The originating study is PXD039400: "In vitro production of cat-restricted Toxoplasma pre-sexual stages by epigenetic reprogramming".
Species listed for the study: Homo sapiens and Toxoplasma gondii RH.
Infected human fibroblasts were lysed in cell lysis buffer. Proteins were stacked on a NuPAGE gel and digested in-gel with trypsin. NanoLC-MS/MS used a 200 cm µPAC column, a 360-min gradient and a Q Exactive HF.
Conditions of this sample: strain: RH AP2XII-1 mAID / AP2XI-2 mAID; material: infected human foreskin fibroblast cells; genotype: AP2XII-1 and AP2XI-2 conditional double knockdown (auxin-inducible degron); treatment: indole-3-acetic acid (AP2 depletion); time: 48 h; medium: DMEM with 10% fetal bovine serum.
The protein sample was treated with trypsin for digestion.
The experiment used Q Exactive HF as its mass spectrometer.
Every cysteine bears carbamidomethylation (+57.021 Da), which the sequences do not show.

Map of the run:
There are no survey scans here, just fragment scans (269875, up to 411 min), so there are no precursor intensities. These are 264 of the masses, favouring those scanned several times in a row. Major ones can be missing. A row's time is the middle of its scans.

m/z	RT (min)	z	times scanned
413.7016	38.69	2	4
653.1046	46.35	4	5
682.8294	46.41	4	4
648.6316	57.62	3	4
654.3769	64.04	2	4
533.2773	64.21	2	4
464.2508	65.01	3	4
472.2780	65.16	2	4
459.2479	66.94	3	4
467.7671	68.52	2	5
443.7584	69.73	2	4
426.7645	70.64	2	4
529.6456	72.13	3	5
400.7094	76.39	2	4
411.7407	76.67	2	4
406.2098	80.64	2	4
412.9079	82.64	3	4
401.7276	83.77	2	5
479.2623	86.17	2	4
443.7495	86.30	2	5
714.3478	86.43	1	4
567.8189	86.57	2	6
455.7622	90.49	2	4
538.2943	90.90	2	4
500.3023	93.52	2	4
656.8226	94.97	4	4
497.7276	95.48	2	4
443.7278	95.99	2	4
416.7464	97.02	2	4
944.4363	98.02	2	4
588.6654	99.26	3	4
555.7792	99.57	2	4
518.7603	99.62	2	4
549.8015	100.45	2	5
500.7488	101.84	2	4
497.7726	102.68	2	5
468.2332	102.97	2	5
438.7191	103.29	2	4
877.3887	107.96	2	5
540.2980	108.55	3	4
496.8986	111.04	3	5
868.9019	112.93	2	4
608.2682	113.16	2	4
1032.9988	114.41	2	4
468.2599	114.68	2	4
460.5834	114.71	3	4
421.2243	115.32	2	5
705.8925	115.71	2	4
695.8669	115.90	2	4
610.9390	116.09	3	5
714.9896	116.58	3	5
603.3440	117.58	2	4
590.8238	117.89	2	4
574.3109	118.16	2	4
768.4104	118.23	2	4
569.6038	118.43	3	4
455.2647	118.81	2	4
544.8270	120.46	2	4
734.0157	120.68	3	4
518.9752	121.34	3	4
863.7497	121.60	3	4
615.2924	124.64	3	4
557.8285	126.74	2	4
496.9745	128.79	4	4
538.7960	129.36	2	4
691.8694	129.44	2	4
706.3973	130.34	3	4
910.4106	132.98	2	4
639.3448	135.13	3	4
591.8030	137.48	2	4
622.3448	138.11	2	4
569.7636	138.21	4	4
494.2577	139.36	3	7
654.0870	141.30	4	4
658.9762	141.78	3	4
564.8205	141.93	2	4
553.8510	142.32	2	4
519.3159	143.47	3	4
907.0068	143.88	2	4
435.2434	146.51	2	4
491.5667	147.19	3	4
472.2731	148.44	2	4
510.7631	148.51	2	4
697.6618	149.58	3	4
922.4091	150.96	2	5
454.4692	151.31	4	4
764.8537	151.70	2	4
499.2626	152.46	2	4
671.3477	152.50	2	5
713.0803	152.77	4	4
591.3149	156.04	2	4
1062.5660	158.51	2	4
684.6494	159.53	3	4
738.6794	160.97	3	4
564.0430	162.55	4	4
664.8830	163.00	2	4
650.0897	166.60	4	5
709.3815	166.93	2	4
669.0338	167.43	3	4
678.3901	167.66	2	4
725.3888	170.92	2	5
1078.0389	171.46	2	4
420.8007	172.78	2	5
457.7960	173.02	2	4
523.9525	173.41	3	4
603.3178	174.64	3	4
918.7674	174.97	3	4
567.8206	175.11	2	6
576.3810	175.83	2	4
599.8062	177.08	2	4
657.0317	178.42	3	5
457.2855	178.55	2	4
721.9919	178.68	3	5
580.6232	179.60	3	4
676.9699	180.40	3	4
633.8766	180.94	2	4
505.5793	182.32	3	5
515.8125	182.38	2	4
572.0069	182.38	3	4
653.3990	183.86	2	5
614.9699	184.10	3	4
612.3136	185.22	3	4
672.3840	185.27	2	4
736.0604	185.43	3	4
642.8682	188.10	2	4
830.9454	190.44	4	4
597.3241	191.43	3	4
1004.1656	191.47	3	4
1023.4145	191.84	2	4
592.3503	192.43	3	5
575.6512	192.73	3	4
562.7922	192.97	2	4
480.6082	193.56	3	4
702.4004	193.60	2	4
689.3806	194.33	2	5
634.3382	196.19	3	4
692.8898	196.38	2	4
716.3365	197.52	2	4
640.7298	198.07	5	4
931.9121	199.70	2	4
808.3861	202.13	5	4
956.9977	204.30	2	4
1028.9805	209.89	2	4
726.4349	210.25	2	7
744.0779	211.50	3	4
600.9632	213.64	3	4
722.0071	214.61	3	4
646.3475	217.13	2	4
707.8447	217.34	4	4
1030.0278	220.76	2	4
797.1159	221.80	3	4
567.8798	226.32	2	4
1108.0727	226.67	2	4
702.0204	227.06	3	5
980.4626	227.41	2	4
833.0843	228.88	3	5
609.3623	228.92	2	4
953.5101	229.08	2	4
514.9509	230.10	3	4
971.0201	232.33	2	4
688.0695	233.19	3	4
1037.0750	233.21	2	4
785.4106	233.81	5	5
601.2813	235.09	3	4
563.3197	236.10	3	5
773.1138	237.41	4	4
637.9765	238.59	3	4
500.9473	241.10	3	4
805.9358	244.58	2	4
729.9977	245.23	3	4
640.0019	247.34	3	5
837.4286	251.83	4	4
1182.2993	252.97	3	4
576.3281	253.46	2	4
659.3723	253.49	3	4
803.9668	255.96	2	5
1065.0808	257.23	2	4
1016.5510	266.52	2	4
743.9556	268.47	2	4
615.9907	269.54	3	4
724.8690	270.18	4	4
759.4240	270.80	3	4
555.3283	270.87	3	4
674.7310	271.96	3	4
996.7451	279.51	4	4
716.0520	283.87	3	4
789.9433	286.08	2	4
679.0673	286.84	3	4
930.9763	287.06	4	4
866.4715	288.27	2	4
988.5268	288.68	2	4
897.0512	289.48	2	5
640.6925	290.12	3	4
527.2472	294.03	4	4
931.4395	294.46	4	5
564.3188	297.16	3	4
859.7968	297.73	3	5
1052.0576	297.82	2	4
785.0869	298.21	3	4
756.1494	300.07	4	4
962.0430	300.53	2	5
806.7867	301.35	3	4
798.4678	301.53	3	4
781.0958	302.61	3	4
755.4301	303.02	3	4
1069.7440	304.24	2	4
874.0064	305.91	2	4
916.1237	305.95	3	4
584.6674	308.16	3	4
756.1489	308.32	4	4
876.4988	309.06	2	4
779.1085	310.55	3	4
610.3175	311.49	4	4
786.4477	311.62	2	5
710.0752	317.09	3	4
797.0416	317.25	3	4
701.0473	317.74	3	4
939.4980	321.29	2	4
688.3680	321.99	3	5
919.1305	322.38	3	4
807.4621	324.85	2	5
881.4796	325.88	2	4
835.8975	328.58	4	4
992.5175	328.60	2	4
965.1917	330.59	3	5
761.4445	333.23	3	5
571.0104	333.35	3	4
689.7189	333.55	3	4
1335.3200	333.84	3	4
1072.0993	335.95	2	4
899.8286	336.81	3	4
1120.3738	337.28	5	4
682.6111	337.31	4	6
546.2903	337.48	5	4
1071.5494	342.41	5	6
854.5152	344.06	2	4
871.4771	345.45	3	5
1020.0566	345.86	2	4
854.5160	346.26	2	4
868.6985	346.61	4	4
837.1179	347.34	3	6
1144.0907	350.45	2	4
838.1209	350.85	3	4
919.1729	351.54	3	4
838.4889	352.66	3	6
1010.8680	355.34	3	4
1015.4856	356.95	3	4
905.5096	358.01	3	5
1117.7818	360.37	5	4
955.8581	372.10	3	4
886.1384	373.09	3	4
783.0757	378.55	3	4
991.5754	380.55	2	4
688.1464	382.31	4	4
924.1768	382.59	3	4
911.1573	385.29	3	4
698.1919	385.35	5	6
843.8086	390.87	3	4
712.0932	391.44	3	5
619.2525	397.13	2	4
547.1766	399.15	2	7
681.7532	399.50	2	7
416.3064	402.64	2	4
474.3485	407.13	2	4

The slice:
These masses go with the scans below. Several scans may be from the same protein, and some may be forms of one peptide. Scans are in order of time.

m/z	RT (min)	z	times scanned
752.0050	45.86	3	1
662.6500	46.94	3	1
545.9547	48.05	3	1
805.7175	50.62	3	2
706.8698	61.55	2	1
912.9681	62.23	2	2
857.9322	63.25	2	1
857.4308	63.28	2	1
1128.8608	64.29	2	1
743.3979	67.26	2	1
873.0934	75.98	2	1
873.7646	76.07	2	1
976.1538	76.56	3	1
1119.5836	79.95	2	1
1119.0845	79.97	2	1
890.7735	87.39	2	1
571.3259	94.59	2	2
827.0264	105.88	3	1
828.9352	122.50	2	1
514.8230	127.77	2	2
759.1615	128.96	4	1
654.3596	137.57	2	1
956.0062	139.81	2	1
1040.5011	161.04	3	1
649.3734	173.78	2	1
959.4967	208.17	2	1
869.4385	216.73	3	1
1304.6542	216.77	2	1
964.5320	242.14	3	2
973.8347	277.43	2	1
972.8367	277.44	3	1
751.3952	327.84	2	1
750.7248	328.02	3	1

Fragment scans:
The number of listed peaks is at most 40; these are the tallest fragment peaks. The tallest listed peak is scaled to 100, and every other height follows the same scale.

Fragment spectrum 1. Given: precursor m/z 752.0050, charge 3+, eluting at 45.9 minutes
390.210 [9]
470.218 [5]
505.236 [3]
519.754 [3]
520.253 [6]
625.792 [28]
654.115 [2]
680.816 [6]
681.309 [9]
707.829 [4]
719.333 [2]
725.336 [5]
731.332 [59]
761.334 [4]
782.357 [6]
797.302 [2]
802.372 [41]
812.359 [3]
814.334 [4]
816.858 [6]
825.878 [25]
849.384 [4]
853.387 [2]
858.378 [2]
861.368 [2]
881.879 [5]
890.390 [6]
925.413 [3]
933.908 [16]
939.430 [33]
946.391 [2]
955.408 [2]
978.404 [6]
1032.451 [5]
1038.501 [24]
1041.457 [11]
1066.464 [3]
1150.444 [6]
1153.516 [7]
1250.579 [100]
What each peak is:
m/z 390.210: y4
m/z 470.218: y9²⁺
m/z 505.236: y5
m/z 519.754: y10²⁺
m/z 520.253: PDVHA internal
m/z 625.792: y12²⁺
m/z 680.816: y13-H2O²⁺
m/z 681.309: y13-NH3²⁺
m/z 725.336: y14²⁺
m/z 731.332: y7
m/z 782.357: y15²⁺
m/z 802.372: y8
m/z 816.858: y16-H2O²⁺
m/z 825.878: y16²⁺
m/z 881.879: y17-NH3²⁺
m/z 890.390: y17²⁺
m/z 925.413: y18-NH3²⁺
m/z 933.908: y18²⁺
m/z 939.430: y9
m/z 1032.451: y21-H2O²⁺
m/z 1038.501: y10
m/z 1041.457: y21²⁺
m/z 1153.516: y11
m/z 1250.579: y12
Best match: ATGGTSESNAQPDVHAPEDGASR
How sure: 99%

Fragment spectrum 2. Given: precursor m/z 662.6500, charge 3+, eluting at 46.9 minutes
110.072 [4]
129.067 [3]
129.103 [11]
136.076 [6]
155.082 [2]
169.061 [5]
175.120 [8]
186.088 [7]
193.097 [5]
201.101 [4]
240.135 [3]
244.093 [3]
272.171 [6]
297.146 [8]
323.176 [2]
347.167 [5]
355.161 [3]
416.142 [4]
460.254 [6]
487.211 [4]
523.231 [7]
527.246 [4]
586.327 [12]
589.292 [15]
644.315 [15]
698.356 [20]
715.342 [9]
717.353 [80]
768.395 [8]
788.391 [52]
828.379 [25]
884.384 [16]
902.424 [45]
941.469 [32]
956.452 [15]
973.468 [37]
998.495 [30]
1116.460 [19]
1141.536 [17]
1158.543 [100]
What each peak is:
m/z 129.067: AG internal
m/z 169.061: b2-NH3
m/z 175.120: y1
m/z 186.088: b2
m/z 244.093: NE internal
m/z 347.167: y3
m/z 416.142: NEGD internal
m/z 460.254: y4
m/z 589.292: y5
m/z 717.353: y7
m/z 788.391: y8
m/z 828.379: b8
m/z 902.424: y9
m/z 956.452: y10-NH3
m/z 973.468: y10
m/z 1141.536: y12-NH3
m/z 1158.543: y12
Best match: GQNEGDVKGQANAGAELGDR
How sure: 99%

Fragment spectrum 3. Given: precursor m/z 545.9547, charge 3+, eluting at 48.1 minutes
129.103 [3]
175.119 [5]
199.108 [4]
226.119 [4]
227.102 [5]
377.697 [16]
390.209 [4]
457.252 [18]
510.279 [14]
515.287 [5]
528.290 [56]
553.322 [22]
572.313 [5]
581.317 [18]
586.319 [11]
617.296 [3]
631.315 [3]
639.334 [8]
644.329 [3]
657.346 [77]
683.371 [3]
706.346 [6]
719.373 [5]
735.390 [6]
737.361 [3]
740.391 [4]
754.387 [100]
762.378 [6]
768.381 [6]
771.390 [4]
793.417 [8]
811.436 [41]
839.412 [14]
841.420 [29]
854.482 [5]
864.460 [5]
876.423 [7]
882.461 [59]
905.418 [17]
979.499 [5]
What each peak is:
m/z 175.119: y1
m/z 199.108: PE-CO internal
m/z 226.119: APG internal
m/z 227.102: PE internal
m/z 377.697: y8²⁺
m/z 457.252: y5
m/z 515.287: b5
m/z 528.290: y6
m/z 586.319: b6
m/z 657.346: b7
m/z 737.361: y8-NH3
m/z 754.387: y8
m/z 793.417: b9-H2O
m/z 811.436: b9
m/z 854.482: a10
m/z 864.460: b10-H2O
m/z 882.461: b10
m/z 979.499: y11
Best match: KGETVAAPGAPEAGAGPR
How sure: 90%

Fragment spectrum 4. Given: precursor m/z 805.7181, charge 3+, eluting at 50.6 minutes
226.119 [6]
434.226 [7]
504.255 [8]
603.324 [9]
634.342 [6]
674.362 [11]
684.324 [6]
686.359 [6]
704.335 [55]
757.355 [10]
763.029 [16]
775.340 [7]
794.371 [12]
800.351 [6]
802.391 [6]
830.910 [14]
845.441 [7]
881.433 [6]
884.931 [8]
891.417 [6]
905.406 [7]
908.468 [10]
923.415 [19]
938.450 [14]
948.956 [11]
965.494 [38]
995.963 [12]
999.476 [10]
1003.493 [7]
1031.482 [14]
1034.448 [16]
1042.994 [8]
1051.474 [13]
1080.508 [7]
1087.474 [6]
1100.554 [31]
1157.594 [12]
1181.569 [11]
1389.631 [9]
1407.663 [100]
What each peak is:
m/z 226.119: b3
m/z 504.255: y6
m/z 603.324: y7
m/z 674.362: y8
m/z 704.335: y15²⁺
m/z 763.029: y25³⁺
m/z 802.391: y17²⁺
m/z 830.910: y18²⁺
m/z 881.433: y19²⁺
m/z 908.468: y10
m/z 938.450: y21²⁺
m/z 965.494: y11
m/z 995.963: y22²⁺
m/z 1031.482: y23²⁺
m/z 1080.508: y12
m/z 1181.569: y13
m/z 1389.631: y15-H2O
m/z 1407.663: y15
Best match: GAPQAN(deam)GGTGPVPETDGPHAVGASGGR
How sure: 90%

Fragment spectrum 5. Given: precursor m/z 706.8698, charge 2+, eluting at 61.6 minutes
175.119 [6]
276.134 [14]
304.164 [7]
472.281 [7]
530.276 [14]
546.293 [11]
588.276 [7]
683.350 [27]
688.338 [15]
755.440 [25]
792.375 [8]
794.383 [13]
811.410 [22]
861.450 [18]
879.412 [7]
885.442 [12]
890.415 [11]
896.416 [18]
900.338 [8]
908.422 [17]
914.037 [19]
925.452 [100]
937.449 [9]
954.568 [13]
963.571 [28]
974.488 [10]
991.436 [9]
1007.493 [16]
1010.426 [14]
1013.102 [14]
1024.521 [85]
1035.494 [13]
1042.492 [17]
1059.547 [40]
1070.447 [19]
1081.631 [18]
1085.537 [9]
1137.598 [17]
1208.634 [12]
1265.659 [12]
What each peak is:
m/z 175.119: y1
m/z 276.134: b3
m/z 304.164: y2
m/z 546.293: y4
m/z 683.350: y5
m/z 794.383: y6-NH3
m/z 811.410: y6
m/z 908.422: y7-NH3
m/z 925.452: y7
m/z 1007.493: y8-NH3
m/z 1024.521: y8
m/z 1137.598: y9
m/z 1208.634: y10
m/z 1265.659: y11
Best match: FGALVNQHLEER
How sure: 99%

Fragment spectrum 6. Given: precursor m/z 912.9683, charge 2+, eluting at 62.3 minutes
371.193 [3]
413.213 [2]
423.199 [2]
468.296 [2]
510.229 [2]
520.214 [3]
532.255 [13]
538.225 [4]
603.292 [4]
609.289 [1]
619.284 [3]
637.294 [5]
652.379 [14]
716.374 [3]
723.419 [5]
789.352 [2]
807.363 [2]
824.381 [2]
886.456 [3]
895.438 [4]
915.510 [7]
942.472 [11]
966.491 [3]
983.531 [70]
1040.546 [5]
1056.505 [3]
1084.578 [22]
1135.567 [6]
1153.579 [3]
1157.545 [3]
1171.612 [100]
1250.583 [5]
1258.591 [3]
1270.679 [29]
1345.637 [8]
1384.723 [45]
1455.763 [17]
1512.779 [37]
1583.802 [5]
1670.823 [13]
What each peak is:
m/z 423.199: b6-H2O
m/z 468.296: y4
m/z 538.225: b7-NH3
m/z 637.294: b8-NH3
m/z 652.379: y6
m/z 723.419: y7
m/z 824.381: b10-H2O
m/z 983.531: y9
m/z 1084.578: y10
m/z 1171.612: y11
m/z 1270.679: y12
m/z 1384.723: y13
m/z 1455.763: y14
m/z 1512.779: y15
m/z 1583.802: y16
Best match: GPSAGANVSTPYAPSPVPR
How sure: 99%

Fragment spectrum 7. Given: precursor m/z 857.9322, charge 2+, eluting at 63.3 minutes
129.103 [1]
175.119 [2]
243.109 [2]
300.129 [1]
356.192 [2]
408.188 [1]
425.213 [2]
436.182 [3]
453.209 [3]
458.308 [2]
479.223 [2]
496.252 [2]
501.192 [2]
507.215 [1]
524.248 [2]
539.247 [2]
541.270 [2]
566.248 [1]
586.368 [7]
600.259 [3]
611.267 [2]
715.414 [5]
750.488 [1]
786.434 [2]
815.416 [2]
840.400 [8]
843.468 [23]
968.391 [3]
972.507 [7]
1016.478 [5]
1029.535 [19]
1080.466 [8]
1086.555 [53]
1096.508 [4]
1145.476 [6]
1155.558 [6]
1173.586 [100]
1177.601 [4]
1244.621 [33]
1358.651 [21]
What each peak is:
m/z 175.119: y1
m/z 243.109: GAN internal
m/z 300.129: ANN internal
m/z 356.192: b4
m/z 453.209: b5-NH3
m/z 458.308: y4
m/z 524.248: b6-NH3
m/z 541.270: b6
m/z 586.368: y6
m/z 611.267: b7-NH3
m/z 715.414: y7
m/z 786.434: y8
m/z 843.468: y9
m/z 972.507: y10
m/z 1029.535: y11
m/z 1086.555: y12
m/z 1155.558: y13-H2O
m/z 1173.586: y13
m/z 1244.621: y14
m/z 1358.651: y15
Best match: LGANNASGGEGAEGAGLLR via the M+1 peak
How sure: 99%

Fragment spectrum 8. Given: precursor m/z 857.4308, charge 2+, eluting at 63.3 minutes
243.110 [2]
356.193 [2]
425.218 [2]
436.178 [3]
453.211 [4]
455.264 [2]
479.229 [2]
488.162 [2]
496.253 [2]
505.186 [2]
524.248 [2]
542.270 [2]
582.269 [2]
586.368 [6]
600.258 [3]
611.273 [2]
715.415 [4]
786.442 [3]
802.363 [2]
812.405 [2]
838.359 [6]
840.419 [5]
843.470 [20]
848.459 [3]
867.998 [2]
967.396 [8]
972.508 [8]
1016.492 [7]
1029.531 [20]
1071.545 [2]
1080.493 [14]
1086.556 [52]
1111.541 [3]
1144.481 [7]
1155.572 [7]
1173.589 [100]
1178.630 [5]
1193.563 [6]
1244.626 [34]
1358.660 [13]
What each peak is:
m/z 243.110: GAN internal
m/z 356.193: b4
m/z 453.211: b5-NH3
m/z 524.248: b6-NH3
m/z 586.368: y6
m/z 611.273: b7-NH3
m/z 715.415: y7
m/z 786.442: y8
m/z 843.470: y9
m/z 972.508: y10
m/z 1029.531: y11
m/z 1086.556: y12
m/z 1155.572: y13-H2O
m/z 1173.589: y13
m/z 1244.626: y14
m/z 1358.660: y15
Best match: LGANNASGGEGAEGAGLLR
How sure: 99%

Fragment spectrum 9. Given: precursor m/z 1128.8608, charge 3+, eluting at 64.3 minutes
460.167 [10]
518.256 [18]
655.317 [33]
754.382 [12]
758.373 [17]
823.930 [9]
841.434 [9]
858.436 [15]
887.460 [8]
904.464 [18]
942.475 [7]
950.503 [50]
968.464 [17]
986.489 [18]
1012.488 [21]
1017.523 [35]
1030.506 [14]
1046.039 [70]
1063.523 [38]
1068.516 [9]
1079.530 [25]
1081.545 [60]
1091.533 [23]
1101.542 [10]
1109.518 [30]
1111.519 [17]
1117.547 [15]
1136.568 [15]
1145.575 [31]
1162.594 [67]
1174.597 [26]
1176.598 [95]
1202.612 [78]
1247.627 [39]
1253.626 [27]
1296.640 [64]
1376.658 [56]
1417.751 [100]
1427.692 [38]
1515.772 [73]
What each peak is:
m/z 460.167: b5
m/z 518.256: y6
m/z 655.317: y7
m/z 754.382: y8
m/z 904.464: y19²⁺
m/z 950.503: y10
m/z 1017.523: y21²⁺
m/z 1046.039: y22²⁺
m/z 1079.530: y11
m/z 1081.545: y23²⁺
m/z 1136.568: y25-H2O²⁺
m/z 1145.575: y25²⁺
m/z 1176.598: y12
m/z 1202.612: y27²⁺
m/z 1247.627: y13
m/z 1296.640: y29²⁺
m/z 1376.658: y30²⁺
m/z 1417.751: y15
Best match: SDEGAATCSTGGGAAGPEGPHVGLAPEPVVHGAAGDK via the M+1 peak
How sure: 90%

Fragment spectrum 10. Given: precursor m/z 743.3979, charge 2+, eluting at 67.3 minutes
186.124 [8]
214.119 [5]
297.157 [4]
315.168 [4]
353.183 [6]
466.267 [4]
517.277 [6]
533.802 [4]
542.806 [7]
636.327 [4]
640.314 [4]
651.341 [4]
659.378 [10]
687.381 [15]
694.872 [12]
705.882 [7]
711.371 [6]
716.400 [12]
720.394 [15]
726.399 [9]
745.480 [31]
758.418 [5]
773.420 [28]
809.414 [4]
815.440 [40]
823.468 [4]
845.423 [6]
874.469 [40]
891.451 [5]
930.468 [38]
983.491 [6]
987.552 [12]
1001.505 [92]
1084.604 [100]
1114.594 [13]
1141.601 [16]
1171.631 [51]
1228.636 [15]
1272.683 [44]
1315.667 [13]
What each peak is:
m/z 186.124: a2
m/z 214.119: b2
m/z 297.157: b3-H2O
m/z 315.168: b3
m/z 533.802: y11-H2O²⁺
m/z 542.806: y11²⁺
m/z 659.378: y6
m/z 716.400: y7
m/z 773.420: y8
m/z 809.414: b9-H2O
m/z 874.469: y9
m/z 987.552: y10
m/z 1084.604: y11
m/z 1171.631: y12
m/z 1272.683: y13
Best match: NVTSPLTGGPQSLSK
How sure: 99%

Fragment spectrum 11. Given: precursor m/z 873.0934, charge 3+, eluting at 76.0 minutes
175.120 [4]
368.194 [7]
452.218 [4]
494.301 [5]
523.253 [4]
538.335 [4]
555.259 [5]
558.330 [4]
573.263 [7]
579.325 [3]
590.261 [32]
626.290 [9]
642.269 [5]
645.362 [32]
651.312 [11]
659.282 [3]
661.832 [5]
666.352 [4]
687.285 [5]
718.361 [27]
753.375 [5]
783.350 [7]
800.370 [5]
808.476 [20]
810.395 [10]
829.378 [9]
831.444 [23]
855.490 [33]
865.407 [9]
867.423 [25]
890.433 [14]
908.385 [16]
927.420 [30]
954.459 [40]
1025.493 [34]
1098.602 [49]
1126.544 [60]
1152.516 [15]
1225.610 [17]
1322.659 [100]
What each peak is:
m/z 368.194: y7-H2O²⁺
m/z 452.218: PDAPA internal
m/z 494.301: y4
m/z 523.253: PDAPAA internal
m/z 555.259: b8-H2O
m/z 573.263: b8
m/z 626.290: b9-H2O
m/z 661.832: y14²⁺
m/z 666.352: y6
m/z 753.375: y7
m/z 810.395: y8
m/z 867.423: y9
m/z 927.420: b12
m/z 954.459: y10
m/z 1025.493: y11
m/z 1126.544: y12
m/z 1225.610: y13
m/z 1322.659: y14
Best match: AAASGASGAPDAPAAQPVTASGGSGDLSFK via the M+1 peak
How sure: 90%

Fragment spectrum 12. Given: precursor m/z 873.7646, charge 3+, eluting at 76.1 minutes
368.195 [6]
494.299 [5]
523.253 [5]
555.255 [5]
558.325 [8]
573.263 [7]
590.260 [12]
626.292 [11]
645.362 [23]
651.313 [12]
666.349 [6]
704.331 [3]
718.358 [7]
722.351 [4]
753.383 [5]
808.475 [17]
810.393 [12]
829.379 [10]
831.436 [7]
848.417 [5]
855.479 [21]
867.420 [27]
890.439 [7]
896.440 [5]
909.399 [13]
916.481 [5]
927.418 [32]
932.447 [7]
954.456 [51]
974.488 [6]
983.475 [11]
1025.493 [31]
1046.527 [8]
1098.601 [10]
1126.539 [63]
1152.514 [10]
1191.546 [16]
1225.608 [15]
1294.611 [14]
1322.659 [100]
What each peak is:
m/z 368.195: PAAQ internal
m/z 494.299: y4
m/z 523.253: PDAPAA internal
m/z 555.255: b8-H2O
m/z 573.263: b8
m/z 626.292: b9-H2O
m/z 666.349: y6
m/z 753.383: y7
m/z 810.393: y8
m/z 867.420: y9
m/z 909.399: b12-H2O
m/z 927.418: b12
m/z 954.456: y10
m/z 1025.493: y11
m/z 1126.539: y12
m/z 1225.608: y13
m/z 1294.611: b16
m/z 1322.659: y14
Best match: AAASGASGAPDAPAAQPVTASGGSGDLSFK via the M+3 peak
How sure: 90%

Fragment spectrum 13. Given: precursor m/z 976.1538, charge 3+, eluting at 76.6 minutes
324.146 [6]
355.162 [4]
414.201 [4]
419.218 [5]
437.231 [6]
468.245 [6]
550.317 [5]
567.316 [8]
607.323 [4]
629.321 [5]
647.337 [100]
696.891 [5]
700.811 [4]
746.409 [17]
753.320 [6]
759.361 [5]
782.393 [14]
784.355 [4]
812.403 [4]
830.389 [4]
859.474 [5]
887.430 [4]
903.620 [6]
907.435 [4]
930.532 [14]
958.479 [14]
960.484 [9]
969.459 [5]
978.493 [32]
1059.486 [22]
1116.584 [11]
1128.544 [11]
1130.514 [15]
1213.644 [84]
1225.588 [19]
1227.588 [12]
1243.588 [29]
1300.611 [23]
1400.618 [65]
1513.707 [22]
What each peak is:
m/z 355.162: PGEA internal
m/z 414.201: PASGT internal
m/z 468.245: PGEAL internal
m/z 567.316: PGEALV internal
m/z 607.323: y13²⁺
m/z 629.321: y7-H2O
m/z 647.337: y7
m/z 746.409: y8
m/z 759.361: b8
m/z 812.403: b9-H2O
m/z 830.389: b9
m/z 859.474: y9
m/z 887.430: b10
m/z 930.532: y10
m/z 1059.486: b12
m/z 1116.584: y12
m/z 1130.514: b13
m/z 1213.644: y13
m/z 1225.588: b14-H2O
m/z 1243.588: b14
m/z 1300.611: b15
Best match: EKGQSGTAAGGDALGPASGTPGEALVPGSTASK
How sure: 90%

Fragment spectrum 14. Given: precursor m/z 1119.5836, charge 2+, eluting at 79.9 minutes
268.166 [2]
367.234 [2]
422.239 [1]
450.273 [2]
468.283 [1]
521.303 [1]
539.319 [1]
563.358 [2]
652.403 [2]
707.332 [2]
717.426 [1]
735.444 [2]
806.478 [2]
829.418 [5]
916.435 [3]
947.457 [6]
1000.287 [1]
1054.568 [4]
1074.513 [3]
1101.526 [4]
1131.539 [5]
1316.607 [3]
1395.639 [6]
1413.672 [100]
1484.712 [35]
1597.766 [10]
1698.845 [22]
What each peak is:
m/z 268.166: PGL internal
m/z 367.234: PGLV internal
m/z 422.239: b5-H2O
m/z 468.283: PGLVT internal
m/z 521.303: b6-H2O
m/z 539.319: b6
m/z 707.332: y16²⁺
m/z 735.444: b8-H2O
m/z 806.478: b9-H2O
m/z 829.418: y9
m/z 916.435: y10
m/z 1074.513: y12
m/z 1131.539: y13
m/z 1316.607: y15
m/z 1395.639: y16-H2O
m/z 1413.672: y16
m/z 1484.712: y17
m/z 1597.766: y18
m/z 1698.845: y19
Best match: TAPGLVTLAPGQGSASPGAASSSPR via the M+1 peak
How sure: 90%

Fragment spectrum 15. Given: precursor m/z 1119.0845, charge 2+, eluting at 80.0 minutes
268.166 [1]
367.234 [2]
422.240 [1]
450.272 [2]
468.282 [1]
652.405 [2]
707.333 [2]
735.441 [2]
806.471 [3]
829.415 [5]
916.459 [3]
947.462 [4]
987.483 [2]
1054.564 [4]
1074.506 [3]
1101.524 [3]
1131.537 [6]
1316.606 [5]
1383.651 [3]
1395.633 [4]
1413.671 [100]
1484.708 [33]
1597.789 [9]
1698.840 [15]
What each peak is:
m/z 268.166: PGL internal
m/z 367.234: PGLV internal
m/z 422.240: b5-H2O
m/z 468.282: PGLVT internal
m/z 707.333: y16²⁺
m/z 735.441: b8-H2O
m/z 806.471: b9-H2O
m/z 829.415: y9
m/z 987.483: y11
m/z 1074.506: y12
m/z 1131.537: y13
m/z 1316.606: y15
m/z 1413.671: y16
m/z 1484.708: y17
m/z 1597.789: y18
m/z 1698.840: y19
Best match: TAPGLVTLAPGQGSASPGAASSSPR
How sure: 90%

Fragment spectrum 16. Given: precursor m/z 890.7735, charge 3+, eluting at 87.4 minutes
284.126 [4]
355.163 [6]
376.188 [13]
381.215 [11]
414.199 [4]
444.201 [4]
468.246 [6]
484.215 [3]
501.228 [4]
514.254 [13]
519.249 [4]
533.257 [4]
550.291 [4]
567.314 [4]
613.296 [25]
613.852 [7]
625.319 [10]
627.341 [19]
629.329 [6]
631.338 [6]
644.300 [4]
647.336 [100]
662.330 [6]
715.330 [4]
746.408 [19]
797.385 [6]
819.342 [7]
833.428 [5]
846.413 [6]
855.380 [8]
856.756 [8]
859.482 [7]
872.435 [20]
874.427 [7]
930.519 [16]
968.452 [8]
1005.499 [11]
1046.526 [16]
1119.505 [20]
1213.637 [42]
What each peak is:
m/z 284.126: PGE internal
m/z 355.163: PGEA internal
m/z 414.199: PASGT internal
m/z 468.246: PGEAL internal
m/z 484.215: b6-H2O
m/z 501.228: PGSTAS internal
m/z 533.257: y6-NH3
m/z 550.291: y6
m/z 567.314: PGEALV internal
m/z 629.329: y7-H2O
m/z 647.336: y7
m/z 746.408: y8
m/z 833.428: y19-H2O²⁺
m/z 859.482: y9
m/z 930.519: y10
m/z 968.452: b12-H2O
m/z 1213.637: y13
Best match: GQSGTAAGGDALGPASGTPGEALVPGSTASK via the M+1 peak
How sure: 60%

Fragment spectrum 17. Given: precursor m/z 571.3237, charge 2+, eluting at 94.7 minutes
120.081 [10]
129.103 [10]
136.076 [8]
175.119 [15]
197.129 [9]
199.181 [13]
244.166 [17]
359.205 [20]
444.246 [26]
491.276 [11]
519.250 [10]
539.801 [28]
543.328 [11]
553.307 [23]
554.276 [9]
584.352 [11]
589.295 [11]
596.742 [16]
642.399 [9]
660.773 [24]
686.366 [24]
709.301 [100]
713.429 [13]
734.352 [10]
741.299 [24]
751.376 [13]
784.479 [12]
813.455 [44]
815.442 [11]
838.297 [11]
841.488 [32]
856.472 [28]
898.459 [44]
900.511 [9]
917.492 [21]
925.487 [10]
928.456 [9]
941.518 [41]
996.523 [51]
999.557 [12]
What each peak is:
m/z 129.103: y1-H2O
m/z 244.166: y2
m/z 491.276: y10-H2O²⁺
m/z 543.328: y4
m/z 642.399: y5
m/z 713.429: y6
m/z 784.479: y7
m/z 841.488: y8
m/z 999.557: y10
Best match: AAGTGAAVWLPK
How sure: 90%

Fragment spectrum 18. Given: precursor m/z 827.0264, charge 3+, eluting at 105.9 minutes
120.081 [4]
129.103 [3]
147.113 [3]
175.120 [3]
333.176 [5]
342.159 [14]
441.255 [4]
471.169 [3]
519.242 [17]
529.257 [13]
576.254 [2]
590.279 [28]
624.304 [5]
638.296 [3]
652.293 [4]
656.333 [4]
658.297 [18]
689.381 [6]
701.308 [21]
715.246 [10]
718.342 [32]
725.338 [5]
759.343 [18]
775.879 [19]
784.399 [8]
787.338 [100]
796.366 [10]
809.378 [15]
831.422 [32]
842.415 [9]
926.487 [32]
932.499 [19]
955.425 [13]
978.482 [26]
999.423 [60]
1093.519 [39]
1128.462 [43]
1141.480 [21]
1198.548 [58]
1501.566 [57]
What each peak is:
m/z 120.081: imm F
m/z 129.103: y1-H2O
m/z 147.113: y1
m/z 333.176: y3
m/z 519.242: y5
m/z 529.257: b4
m/z 590.279: y6
m/z 658.297: b5
m/z 701.308: y7-NH3
m/z 715.246: PDEEED internal
m/z 718.342: y7
m/z 759.343: a6
m/z 787.338: b6
m/z 831.422: y8
m/z 978.482: y9
m/z 999.423: b8
m/z 1093.519: y10
m/z 1128.462: b9
m/z 1501.566: b12
Best match: RWADEEPDEEEDFLQAGEGEK
How sure: 99%

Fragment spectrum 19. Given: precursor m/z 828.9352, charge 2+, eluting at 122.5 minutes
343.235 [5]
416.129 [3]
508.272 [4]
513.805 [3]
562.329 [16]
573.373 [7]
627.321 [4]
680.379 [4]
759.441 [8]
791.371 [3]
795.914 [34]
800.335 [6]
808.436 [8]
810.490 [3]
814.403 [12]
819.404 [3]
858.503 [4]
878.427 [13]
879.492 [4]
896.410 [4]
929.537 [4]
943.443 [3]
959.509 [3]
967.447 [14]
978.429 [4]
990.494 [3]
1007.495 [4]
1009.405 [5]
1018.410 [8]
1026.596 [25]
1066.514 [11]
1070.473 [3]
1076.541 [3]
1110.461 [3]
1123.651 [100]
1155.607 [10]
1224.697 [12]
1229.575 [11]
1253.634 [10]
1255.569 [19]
What each peak is:
m/z 513.805: y10²⁺
m/z 562.329: y11²⁺
m/z 573.373: y5
m/z 759.441: y7
m/z 858.503: y8
m/z 929.537: y9
m/z 1026.596: y10
m/z 1123.651: y11
m/z 1224.697: y12
Best match: SNSGSTPPAVADALLTR
How sure: 90%

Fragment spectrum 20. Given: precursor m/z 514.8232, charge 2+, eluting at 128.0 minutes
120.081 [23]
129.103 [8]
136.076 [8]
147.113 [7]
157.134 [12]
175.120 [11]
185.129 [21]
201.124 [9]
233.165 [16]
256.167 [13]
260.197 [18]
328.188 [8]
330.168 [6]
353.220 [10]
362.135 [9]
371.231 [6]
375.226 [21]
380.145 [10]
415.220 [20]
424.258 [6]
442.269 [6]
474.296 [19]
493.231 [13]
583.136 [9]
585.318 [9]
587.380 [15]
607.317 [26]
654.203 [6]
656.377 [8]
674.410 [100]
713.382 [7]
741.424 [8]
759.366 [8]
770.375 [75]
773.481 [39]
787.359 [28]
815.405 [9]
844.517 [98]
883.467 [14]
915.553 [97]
What each peak is:
m/z 129.103: y1-H2O
m/z 147.113: y1
m/z 157.134: a2
m/z 185.129: b2
m/z 201.124: SL internal
m/z 256.167: b3
m/z 260.197: y2
m/z 328.188: LVD internal
m/z 371.231: AVSL internal
m/z 375.226: y3
m/z 415.220: SLVD internal
m/z 424.258: b5-H2O
m/z 442.269: b5
m/z 474.296: y4
m/z 587.380: y5
m/z 674.410: y6
m/z 773.481: y7
m/z 844.517: y8
m/z 915.553: y9
Best match: IAAVSLVDLK
How sure: 99%

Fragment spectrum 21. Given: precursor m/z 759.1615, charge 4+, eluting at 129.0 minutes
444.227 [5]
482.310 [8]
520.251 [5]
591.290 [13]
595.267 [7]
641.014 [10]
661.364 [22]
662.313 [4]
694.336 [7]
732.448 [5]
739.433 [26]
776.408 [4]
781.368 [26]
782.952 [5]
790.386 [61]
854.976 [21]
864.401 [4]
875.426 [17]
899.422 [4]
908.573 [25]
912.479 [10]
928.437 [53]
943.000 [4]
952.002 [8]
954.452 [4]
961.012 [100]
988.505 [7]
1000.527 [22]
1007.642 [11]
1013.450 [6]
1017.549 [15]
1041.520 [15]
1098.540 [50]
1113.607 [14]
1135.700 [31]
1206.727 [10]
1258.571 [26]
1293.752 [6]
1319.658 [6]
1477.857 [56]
What each peak is:
m/z 444.227: b9²⁺
m/z 482.310: y4
m/z 520.251: b5
m/z 591.290: b6
m/z 641.014: y20³⁺
m/z 739.433: y15²⁺
m/z 782.952: y16²⁺
m/z 790.386: b8
m/z 854.976: y18²⁺
m/z 908.573: y8
m/z 912.479: y19²⁺
m/z 952.002: y20-H2O²⁺
m/z 961.012: y20²⁺
m/z 1000.527: b10
m/z 1007.642: y9
m/z 1017.549: y21²⁺
m/z 1113.607: b11
m/z 1135.700: y11
m/z 1206.727: y12
m/z 1293.752: y13
m/z 1477.857: y15
Best match: HDPGLAAQPLLPDGSSPSSAGAVGLQKPLPR
How sure: 99%

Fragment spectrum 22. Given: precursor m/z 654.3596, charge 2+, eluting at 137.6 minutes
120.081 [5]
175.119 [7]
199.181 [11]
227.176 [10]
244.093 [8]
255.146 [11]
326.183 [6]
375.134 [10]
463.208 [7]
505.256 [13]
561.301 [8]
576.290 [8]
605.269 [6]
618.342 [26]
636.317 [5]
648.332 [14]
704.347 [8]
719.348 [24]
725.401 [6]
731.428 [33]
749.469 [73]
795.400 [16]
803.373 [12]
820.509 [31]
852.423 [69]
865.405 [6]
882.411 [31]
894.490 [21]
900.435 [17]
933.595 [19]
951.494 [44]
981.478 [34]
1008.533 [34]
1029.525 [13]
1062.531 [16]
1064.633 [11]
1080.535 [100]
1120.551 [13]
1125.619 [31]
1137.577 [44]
What each peak is:
m/z 120.081: imm F
m/z 175.119: y1
m/z 199.181: a2
m/z 227.176: b2
m/z 561.301: y5
m/z 648.332: y6
m/z 795.400: y7
m/z 852.423: y8
m/z 951.494: y9
m/z 1062.531: y10-H2O
m/z 1080.535: y10
Best match: LIEVGFSGLSER via the M+1 peak
How sure: 90%

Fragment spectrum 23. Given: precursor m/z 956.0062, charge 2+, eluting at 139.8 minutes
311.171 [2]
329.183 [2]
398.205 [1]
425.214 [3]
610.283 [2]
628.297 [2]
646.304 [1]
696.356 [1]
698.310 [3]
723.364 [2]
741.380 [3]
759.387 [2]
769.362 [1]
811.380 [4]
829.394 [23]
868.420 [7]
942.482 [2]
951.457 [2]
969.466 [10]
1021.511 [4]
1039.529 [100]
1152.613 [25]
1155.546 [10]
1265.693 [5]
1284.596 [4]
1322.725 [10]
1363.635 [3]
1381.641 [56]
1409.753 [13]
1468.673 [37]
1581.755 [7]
What each peak is:
m/z 628.297: b7-H2O
m/z 646.304: b7
m/z 741.380: b8-H2O
m/z 759.387: b8
m/z 811.380: y10-H2O
m/z 829.394: y10
m/z 942.482: y11
m/z 1021.511: y12-H2O
m/z 1039.529: y12
m/z 1152.613: y13
m/z 1265.693: y14
m/z 1322.725: y15
m/z 1409.753: y16
Best match: ELTSASGLLPLPGGGSQGGGR
How sure: 90%
Further peaks fit a co-eluting peptide: LSQISPEWTGLGTDSYR, charge 2, m/z 955.47; its peaks: b3 329.183, y3 425.214, y6 698.310, y8 868.420, y9 969.466, y10 1155.546, y12 1381.641, y13 1468.673, y14 1581.755

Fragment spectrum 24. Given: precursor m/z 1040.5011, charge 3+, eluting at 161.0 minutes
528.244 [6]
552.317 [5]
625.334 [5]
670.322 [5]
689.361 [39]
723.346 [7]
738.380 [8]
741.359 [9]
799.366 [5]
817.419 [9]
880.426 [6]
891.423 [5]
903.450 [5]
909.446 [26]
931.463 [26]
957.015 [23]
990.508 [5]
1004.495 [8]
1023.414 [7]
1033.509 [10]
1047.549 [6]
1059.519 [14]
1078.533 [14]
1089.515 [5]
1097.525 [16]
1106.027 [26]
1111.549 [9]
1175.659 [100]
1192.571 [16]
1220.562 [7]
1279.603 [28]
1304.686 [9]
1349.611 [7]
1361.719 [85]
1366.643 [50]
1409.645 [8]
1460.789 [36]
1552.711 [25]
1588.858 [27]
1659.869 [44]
What each peak is:
m/z 670.322: b9
m/z 689.361: y7
m/z 723.346: b10-H2O
m/z 741.359: b10
m/z 817.419: y8
m/z 891.423: b12-H2O
m/z 909.446: b12
m/z 931.463: y9
m/z 1078.533: y10
m/z 1097.525: y20-NH3²⁺
m/z 1106.027: y20²⁺
m/z 1192.571: y11
m/z 1279.603: y12
m/z 1349.611: y13-NH3
m/z 1366.643: y13
m/z 1552.711: y14
Best match: AGASPSAGAAPAPPTYSLWSSNFNQPATASSR
How sure: 90%

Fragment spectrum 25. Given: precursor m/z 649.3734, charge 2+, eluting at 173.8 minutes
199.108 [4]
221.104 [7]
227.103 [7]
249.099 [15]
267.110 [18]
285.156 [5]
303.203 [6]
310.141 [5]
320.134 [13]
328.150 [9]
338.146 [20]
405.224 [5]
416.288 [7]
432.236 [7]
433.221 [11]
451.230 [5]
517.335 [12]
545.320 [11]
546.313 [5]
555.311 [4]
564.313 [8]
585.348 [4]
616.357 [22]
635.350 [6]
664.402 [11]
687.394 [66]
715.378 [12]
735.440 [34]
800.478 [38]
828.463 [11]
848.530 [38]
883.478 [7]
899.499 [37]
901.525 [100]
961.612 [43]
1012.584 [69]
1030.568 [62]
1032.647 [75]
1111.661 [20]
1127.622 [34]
What each peak is:
m/z 199.108: PE-CO internal
m/z 227.103: PE internal
m/z 310.141: PET-H2O internal
m/z 328.150: PET internal
m/z 432.236: y3
m/z 545.320: y4
m/z 555.311: y10-H2O²⁺
m/z 564.313: y10²⁺
m/z 616.357: y5
m/z 687.394: y6
m/z 800.478: y7
m/z 901.525: y8
m/z 1030.568: y9
m/z 1127.622: y10
Best match: VAPETIAAIWAR
How sure: 90%
Further peaks fit a co-eluting peptide: NAVLAIYTIYR, charge 2, m/z 648.87; its peaks: b3 285.156, y5 715.378, y6 828.463, y7 899.499, y8 1012.584

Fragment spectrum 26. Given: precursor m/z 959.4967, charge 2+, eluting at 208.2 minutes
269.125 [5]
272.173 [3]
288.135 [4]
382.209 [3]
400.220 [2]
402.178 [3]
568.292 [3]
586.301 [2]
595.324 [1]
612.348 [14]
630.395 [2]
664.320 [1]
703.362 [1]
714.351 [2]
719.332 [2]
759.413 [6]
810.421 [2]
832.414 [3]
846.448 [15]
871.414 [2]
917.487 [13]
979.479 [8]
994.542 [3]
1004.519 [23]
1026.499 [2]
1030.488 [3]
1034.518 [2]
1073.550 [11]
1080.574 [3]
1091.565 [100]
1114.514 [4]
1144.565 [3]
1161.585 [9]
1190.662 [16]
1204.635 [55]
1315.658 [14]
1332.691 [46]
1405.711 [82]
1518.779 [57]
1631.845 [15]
What each peak is:
m/z 269.125: b3-H2O
m/z 272.173: y2
m/z 382.209: b4-H2O
m/z 400.220: b4
m/z 568.292: b5-H2O
m/z 586.301: b5
m/z 595.324: y6-NH3
m/z 612.348: y6
m/z 714.351: b6
m/z 759.413: y7
m/z 810.421: b7-NH3
m/z 846.448: y8
m/z 917.487: y9
m/z 1004.519: y10
m/z 1073.550: y11-H2O
m/z 1204.635: y12
m/z 1315.658: y13-NH3
m/z 1332.691: y13
m/z 1518.779: y14
m/z 1631.845: y15
Best match: NATLWQLSSASFPSGVPR
How sure: 99%

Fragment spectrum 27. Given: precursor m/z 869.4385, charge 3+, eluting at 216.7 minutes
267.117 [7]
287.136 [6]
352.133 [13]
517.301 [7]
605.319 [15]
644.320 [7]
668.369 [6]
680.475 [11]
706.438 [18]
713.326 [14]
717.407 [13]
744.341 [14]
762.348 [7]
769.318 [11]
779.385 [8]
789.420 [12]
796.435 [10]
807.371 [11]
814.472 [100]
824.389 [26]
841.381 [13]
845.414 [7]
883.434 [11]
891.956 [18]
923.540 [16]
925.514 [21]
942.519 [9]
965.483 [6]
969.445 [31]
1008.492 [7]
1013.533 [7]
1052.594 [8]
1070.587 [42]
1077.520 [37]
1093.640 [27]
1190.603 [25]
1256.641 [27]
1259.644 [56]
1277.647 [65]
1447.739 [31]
What each peak is:
m/z 287.136: b3
m/z 517.301: y4
m/z 717.407: y6
m/z 779.385: y15²⁺
m/z 807.371: b7-NH3
m/z 814.472: y7
m/z 824.389: b7
m/z 883.434: y18-NH3²⁺
m/z 891.956: y18²⁺
m/z 925.514: y8-NH3
m/z 942.519: y8
m/z 1052.594: y10-H2O
m/z 1070.587: y10
m/z 1256.641: y12
Best match: TNAFYNLPGAGPFGEGAQPSLLQEK
How sure: 90%

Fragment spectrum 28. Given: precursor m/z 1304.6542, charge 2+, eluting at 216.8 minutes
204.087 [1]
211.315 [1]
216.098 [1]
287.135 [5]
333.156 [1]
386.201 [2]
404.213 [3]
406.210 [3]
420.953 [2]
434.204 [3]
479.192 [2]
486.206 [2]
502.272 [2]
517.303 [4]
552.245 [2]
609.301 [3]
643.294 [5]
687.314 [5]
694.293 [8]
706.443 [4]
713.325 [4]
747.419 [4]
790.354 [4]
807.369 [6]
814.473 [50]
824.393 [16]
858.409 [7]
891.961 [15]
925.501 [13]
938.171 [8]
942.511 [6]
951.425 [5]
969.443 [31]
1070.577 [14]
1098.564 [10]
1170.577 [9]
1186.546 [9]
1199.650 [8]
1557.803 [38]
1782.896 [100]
What each peak is:
m/z 216.098: b2
m/z 287.135: b3
m/z 333.156: NAF internal
m/z 386.201: y3-H2O
m/z 404.213: y3
m/z 406.210: a4
m/z 434.204: b4
m/z 517.303: y4
m/z 694.293: b6-NH3
m/z 807.369: b7-NH3
m/z 814.473: y7
m/z 824.393: b7
m/z 891.961: y18²⁺
m/z 925.501: y8-NH3
m/z 942.511: y8
m/z 1070.577: y10
m/z 1186.546: b12-NH3
m/z 1199.650: y11
m/z 1557.803: y15
m/z 1782.896: y18
Best match: TNAFYNLPGAGPFGEGAQPSLLQEK via the M+2 peak
How sure: 90%

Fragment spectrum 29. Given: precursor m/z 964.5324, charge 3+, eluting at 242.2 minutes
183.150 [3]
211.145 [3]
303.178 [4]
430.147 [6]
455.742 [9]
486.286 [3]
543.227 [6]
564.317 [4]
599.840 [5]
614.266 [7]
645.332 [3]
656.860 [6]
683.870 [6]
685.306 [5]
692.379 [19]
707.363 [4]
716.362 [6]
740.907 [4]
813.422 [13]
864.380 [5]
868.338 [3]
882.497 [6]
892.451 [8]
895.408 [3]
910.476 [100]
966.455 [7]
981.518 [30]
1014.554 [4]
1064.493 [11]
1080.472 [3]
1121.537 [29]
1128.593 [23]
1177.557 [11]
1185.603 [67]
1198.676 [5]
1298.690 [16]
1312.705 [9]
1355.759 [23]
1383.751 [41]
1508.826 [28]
What each peak is:
m/z 183.150: PL-CO internal
m/z 211.145: PL internal
m/z 303.178: y3
m/z 455.742: y10²⁺
m/z 564.317: b12²⁺
m/z 599.840: b13²⁺
m/z 645.332: y7
m/z 656.860: b14²⁺
m/z 683.870: b15-NH3²⁺
m/z 692.379: b15²⁺
m/z 707.363: b8
m/z 716.362: y8
m/z 740.907: b16²⁺
m/z 813.422: y9
m/z 882.497: b19²⁺
m/z 910.476: y10
m/z 981.518: y11
m/z 1014.554: b11
m/z 1128.593: y12
m/z 1185.603: y13
m/z 1198.676: b13
m/z 1298.690: y14
m/z 1312.705: b14
m/z 1355.759: a15
m/z 1383.751: b15
m/z 1508.826: y16
Best match: GGPGGPQRPPLIANAPLLGFAPPAGGIDAGR
How sure: 99%

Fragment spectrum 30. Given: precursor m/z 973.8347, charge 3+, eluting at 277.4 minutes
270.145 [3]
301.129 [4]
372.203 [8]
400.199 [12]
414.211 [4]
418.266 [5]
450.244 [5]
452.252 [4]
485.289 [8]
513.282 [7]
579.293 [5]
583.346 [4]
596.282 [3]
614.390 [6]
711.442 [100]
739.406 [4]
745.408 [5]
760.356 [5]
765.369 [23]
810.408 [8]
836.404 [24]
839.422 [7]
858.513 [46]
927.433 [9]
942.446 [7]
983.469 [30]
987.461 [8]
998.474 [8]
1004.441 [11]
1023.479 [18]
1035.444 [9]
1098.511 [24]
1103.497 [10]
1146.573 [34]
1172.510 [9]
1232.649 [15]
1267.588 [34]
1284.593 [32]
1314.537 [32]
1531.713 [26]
What each peak is:
m/z 270.145: PAT internal
m/z 301.129: b3
m/z 372.203: a4
m/z 400.199: b4
m/z 418.266: y4
m/z 452.252: PPVSA internal
m/z 485.289: a5
m/z 513.282: b5
m/z 614.390: y6
m/z 711.442: y7
m/z 858.513: y8
Best match: GWGVIPQPATSVESSGMSSSLFPPVSALK via the M+3 peak
How sure: 80%
Could also be: GWGVIPQ(deam)PATSVESSGMSSSLFPPVSALK via the M+2 peak (10%)

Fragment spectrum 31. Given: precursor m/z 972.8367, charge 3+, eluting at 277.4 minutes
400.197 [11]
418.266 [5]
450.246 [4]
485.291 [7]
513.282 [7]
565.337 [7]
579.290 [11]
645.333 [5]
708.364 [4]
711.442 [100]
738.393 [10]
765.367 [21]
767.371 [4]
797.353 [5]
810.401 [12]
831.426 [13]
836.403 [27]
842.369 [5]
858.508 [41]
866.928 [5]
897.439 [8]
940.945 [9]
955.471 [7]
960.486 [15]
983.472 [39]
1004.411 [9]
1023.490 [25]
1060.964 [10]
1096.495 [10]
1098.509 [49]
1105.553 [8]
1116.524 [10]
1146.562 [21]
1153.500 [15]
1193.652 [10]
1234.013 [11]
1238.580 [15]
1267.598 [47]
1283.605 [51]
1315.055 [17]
What each peak is:
m/z 400.197: b4
m/z 418.266: y4
m/z 485.291: a5
m/z 513.282: b5
m/z 565.337: PPVSAL internal
m/z 711.442: y7
m/z 738.393: b7
m/z 858.508: y8
Best match: GWGVIPQPATSVESSGMSSSLFPPVSALK
How sure: 90%

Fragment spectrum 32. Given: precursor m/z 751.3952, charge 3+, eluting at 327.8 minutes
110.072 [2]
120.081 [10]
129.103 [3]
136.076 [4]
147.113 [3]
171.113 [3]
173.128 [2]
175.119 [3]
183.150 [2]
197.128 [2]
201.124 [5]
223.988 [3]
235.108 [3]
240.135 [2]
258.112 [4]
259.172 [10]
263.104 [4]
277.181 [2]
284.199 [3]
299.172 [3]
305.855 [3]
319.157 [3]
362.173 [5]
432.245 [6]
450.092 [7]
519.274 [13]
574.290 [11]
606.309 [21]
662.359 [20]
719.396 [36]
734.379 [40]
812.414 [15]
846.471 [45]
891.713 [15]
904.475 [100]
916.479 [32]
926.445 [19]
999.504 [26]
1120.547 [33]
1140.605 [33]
What each peak is:
m/z 120.081: imm F
m/z 129.103: y1-H2O
m/z 147.113: y1
m/z 171.113: b2
m/z 173.128: LS-CO internal
m/z 201.124: LS internal
m/z 235.108: FD-CO internal
m/z 263.104: FD internal
m/z 284.199: b3
m/z 299.172: GLQ internal
m/z 319.157: y3
m/z 432.245: y4
m/z 519.274: y5
m/z 606.309: y6
m/z 719.396: y7
m/z 904.475: y10
m/z 916.479: b8
m/z 1120.547: y12
Best match: LGLQELFDLTSEGGALSSLGDK via the M+2 peak
How sure: 99%

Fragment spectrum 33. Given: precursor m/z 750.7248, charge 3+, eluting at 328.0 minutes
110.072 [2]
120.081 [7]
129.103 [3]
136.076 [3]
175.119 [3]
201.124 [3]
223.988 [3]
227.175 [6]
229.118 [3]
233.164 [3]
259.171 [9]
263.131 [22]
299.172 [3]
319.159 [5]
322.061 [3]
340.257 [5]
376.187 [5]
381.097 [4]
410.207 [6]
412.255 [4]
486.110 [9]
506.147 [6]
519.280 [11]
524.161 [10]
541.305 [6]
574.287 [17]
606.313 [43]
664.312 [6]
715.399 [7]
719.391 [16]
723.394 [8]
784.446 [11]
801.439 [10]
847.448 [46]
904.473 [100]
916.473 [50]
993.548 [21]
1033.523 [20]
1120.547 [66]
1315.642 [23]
What each peak is:
m/z 120.081: imm F
m/z 129.103: y1-H2O
m/z 201.124: LS internal
m/z 229.118: DL internal
m/z 299.172: GLQ internal
m/z 319.159: y3
m/z 376.187: LFD internal
m/z 412.255: b4
m/z 519.280: y5
m/z 541.305: b5
m/z 606.313: y6
m/z 719.391: y7
m/z 801.439: b7
m/z 847.448: y9
m/z 904.473: y10
m/z 916.473: b8
m/z 1033.523: y11
m/z 1120.547: y12
Best match: LGLQELFDLTSEGGALSSLGDK
How sure: 98%

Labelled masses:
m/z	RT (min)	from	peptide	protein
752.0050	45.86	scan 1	ATGGTSESNAQPDVHAPEDGASR	Uncharacterized protein (A0A7J6JX57)
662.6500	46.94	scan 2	GQNEGDVKGQANAGAELGDR	Uncharacterized protein (A0A7J6JX57)
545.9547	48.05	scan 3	KGETVAAPGAPEAGAGPR	Uncharacterized protein (A0A7J6JX57)
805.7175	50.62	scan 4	GAPQAN(deam)GGTGPVPETDGPHAVGASGGR	Uncharacterized protein (A0A7J6JX57)
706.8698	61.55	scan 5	FGALVNQHLEER	Uncharacterized protein (A0A7J6JX57)
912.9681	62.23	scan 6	GPSAGANVSTPYAPSPVPR	Uncharacterized protein (A0A7J6JX57)
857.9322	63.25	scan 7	LGANNASGGEGAEGAGLLR via the M+1 peak	Uncharacterized protein (A0A7J6JX57)
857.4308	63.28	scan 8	LGANNASGGEGAEGAGLLR	Uncharacterized protein (A0A7J6JX57)
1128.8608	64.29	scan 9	SDEGAATCSTGGGAAGPEGPHVGLAPEPVVHGAAGDK via the M+1 peak	Uncharacterized protein (A0A7J6JX57)
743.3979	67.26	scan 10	NVTSPLTGGPQSLSK	Uncharacterized protein (A0A7J6JX57)
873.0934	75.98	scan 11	AAASGASGAPDAPAAQPVTASGGSGDLSFK via the M+1 peak	Uncharacterized protein (A0A7J6JX57)
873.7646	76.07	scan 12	AAASGASGAPDAPAAQPVTASGGSGDLSFK via the M+3 peak	Uncharacterized protein (A0A7J6JX57)
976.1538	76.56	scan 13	EKGQSGTAAGGDALGPASGTPGEALVPGSTASK	Uncharacterized protein (A0A7J6JX57)
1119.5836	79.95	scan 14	TAPGLVTLAPGQGSASPGAASSSPR via the M+1 peak	Uncharacterized protein (A0A7J6JX57)
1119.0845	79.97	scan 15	TAPGLVTLAPGQGSASPGAASSSPR	Uncharacterized protein (A0A7J6JX57)
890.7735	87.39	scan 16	GQSGTAAGGDALGPASGTPGEALVPGSTASK via the M+1 peak (uncertain)	Uncharacterized protein (A0A7J6JX57), if the peptide is right
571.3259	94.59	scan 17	AAGTGAAVWLPK	Uncharacterized protein (A0A7J6JX57)
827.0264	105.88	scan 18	RWADEEPDEEEDFLQAGEGEK	Uncharacterized protein (A0A7J6JX57)
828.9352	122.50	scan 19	SNSGSTPPAVADALLTR	Uncharacterized protein (A0A7J6JX57)
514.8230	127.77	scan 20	IAAVSLVDLK	Uncharacterized protein (A0A7J6JX57)
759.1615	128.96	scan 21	HDPGLAAQPLLPDGSSPSSAGAVGLQKPLPR	Uncharacterized protein (A0A7J6JX57)
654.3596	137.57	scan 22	LIEVGFSGLSER via the M+1 peak	Glycylpeptide N-tetradecanoyltransferase (A0A125YVL3)
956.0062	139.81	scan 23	ELTSASGLLPLPGGGSQGGGR	Uncharacterized protein (A0A7J6JX57)
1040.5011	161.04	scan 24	AGASPSAGAAPAPPTYSLWSSNFNQPATASSR	Uncharacterized protein (A0A7J6JX57)
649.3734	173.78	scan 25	VAPETIAAIWAR	Uncharacterized protein (A0A7J6JX57)
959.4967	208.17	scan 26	NATLWQLSSASFPSGVPR	Uncharacterized protein (A0A7J6JX57)
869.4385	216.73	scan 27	TNAFYNLPGAGPFGEGAQPSLLQEK	Uncharacterized protein (A0A7J6JX57)
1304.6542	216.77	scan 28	TNAFYNLPGAGPFGEGAQPSLLQEK via the M+2 peak	Uncharacterized protein (A0A7J6JX57)
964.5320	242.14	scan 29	GGPGGPQRPPLIANAPLLGFAPPAGGIDAGR	Uncharacterized protein (A0A7J6JX57)
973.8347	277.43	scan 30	GWGVIPQPATSVESSGMSSSLFPPVSALK via the M+3 peak (uncertain)	Uncharacterized protein (A0A7J6JX57)
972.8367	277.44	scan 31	GWGVIPQPATSVESSGMSSSLFPPVSALK	Uncharacterized protein (A0A7J6JX57)
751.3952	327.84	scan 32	LGLQELFDLTSEGGALSSLGDK via the M+2 peak	Uncharacterized protein (A0A7J6JX57)
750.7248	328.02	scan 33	LGLQELFDLTSEGGALSSLGDK	Uncharacterized protein (A0A7J6JX57)

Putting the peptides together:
- Scans 1, 2, 3, 4, 5, 6, 7, 8, 9, 10, 11, 12, 13, 14, 15, 17, 18, 19, 20, 21, 23, 24, 25, 26, 27, 28, 29, 30, 31, 32 and 33: 25 peptides of Uncharacterized protein (TGRH88_052400, A0A7J6JX57, Toxoplasma gondii). These scans cover residues 32-41, 53-81, 147-166, 373-394, 414-434, 512-536, 749-767, 998-1009, 1129-1159, 1170-1196, 1292-1322, 1383-1400, 1402-1420, 1434-1463, 1484-1520, 1822-1844, 1857-1868, 1873-1890, 1945-1961, 2042-2074, 2189-2209, 2374-2417, 2584-2598 and 2611-2635 of its 2799 residues. Scan 16 may belong here too.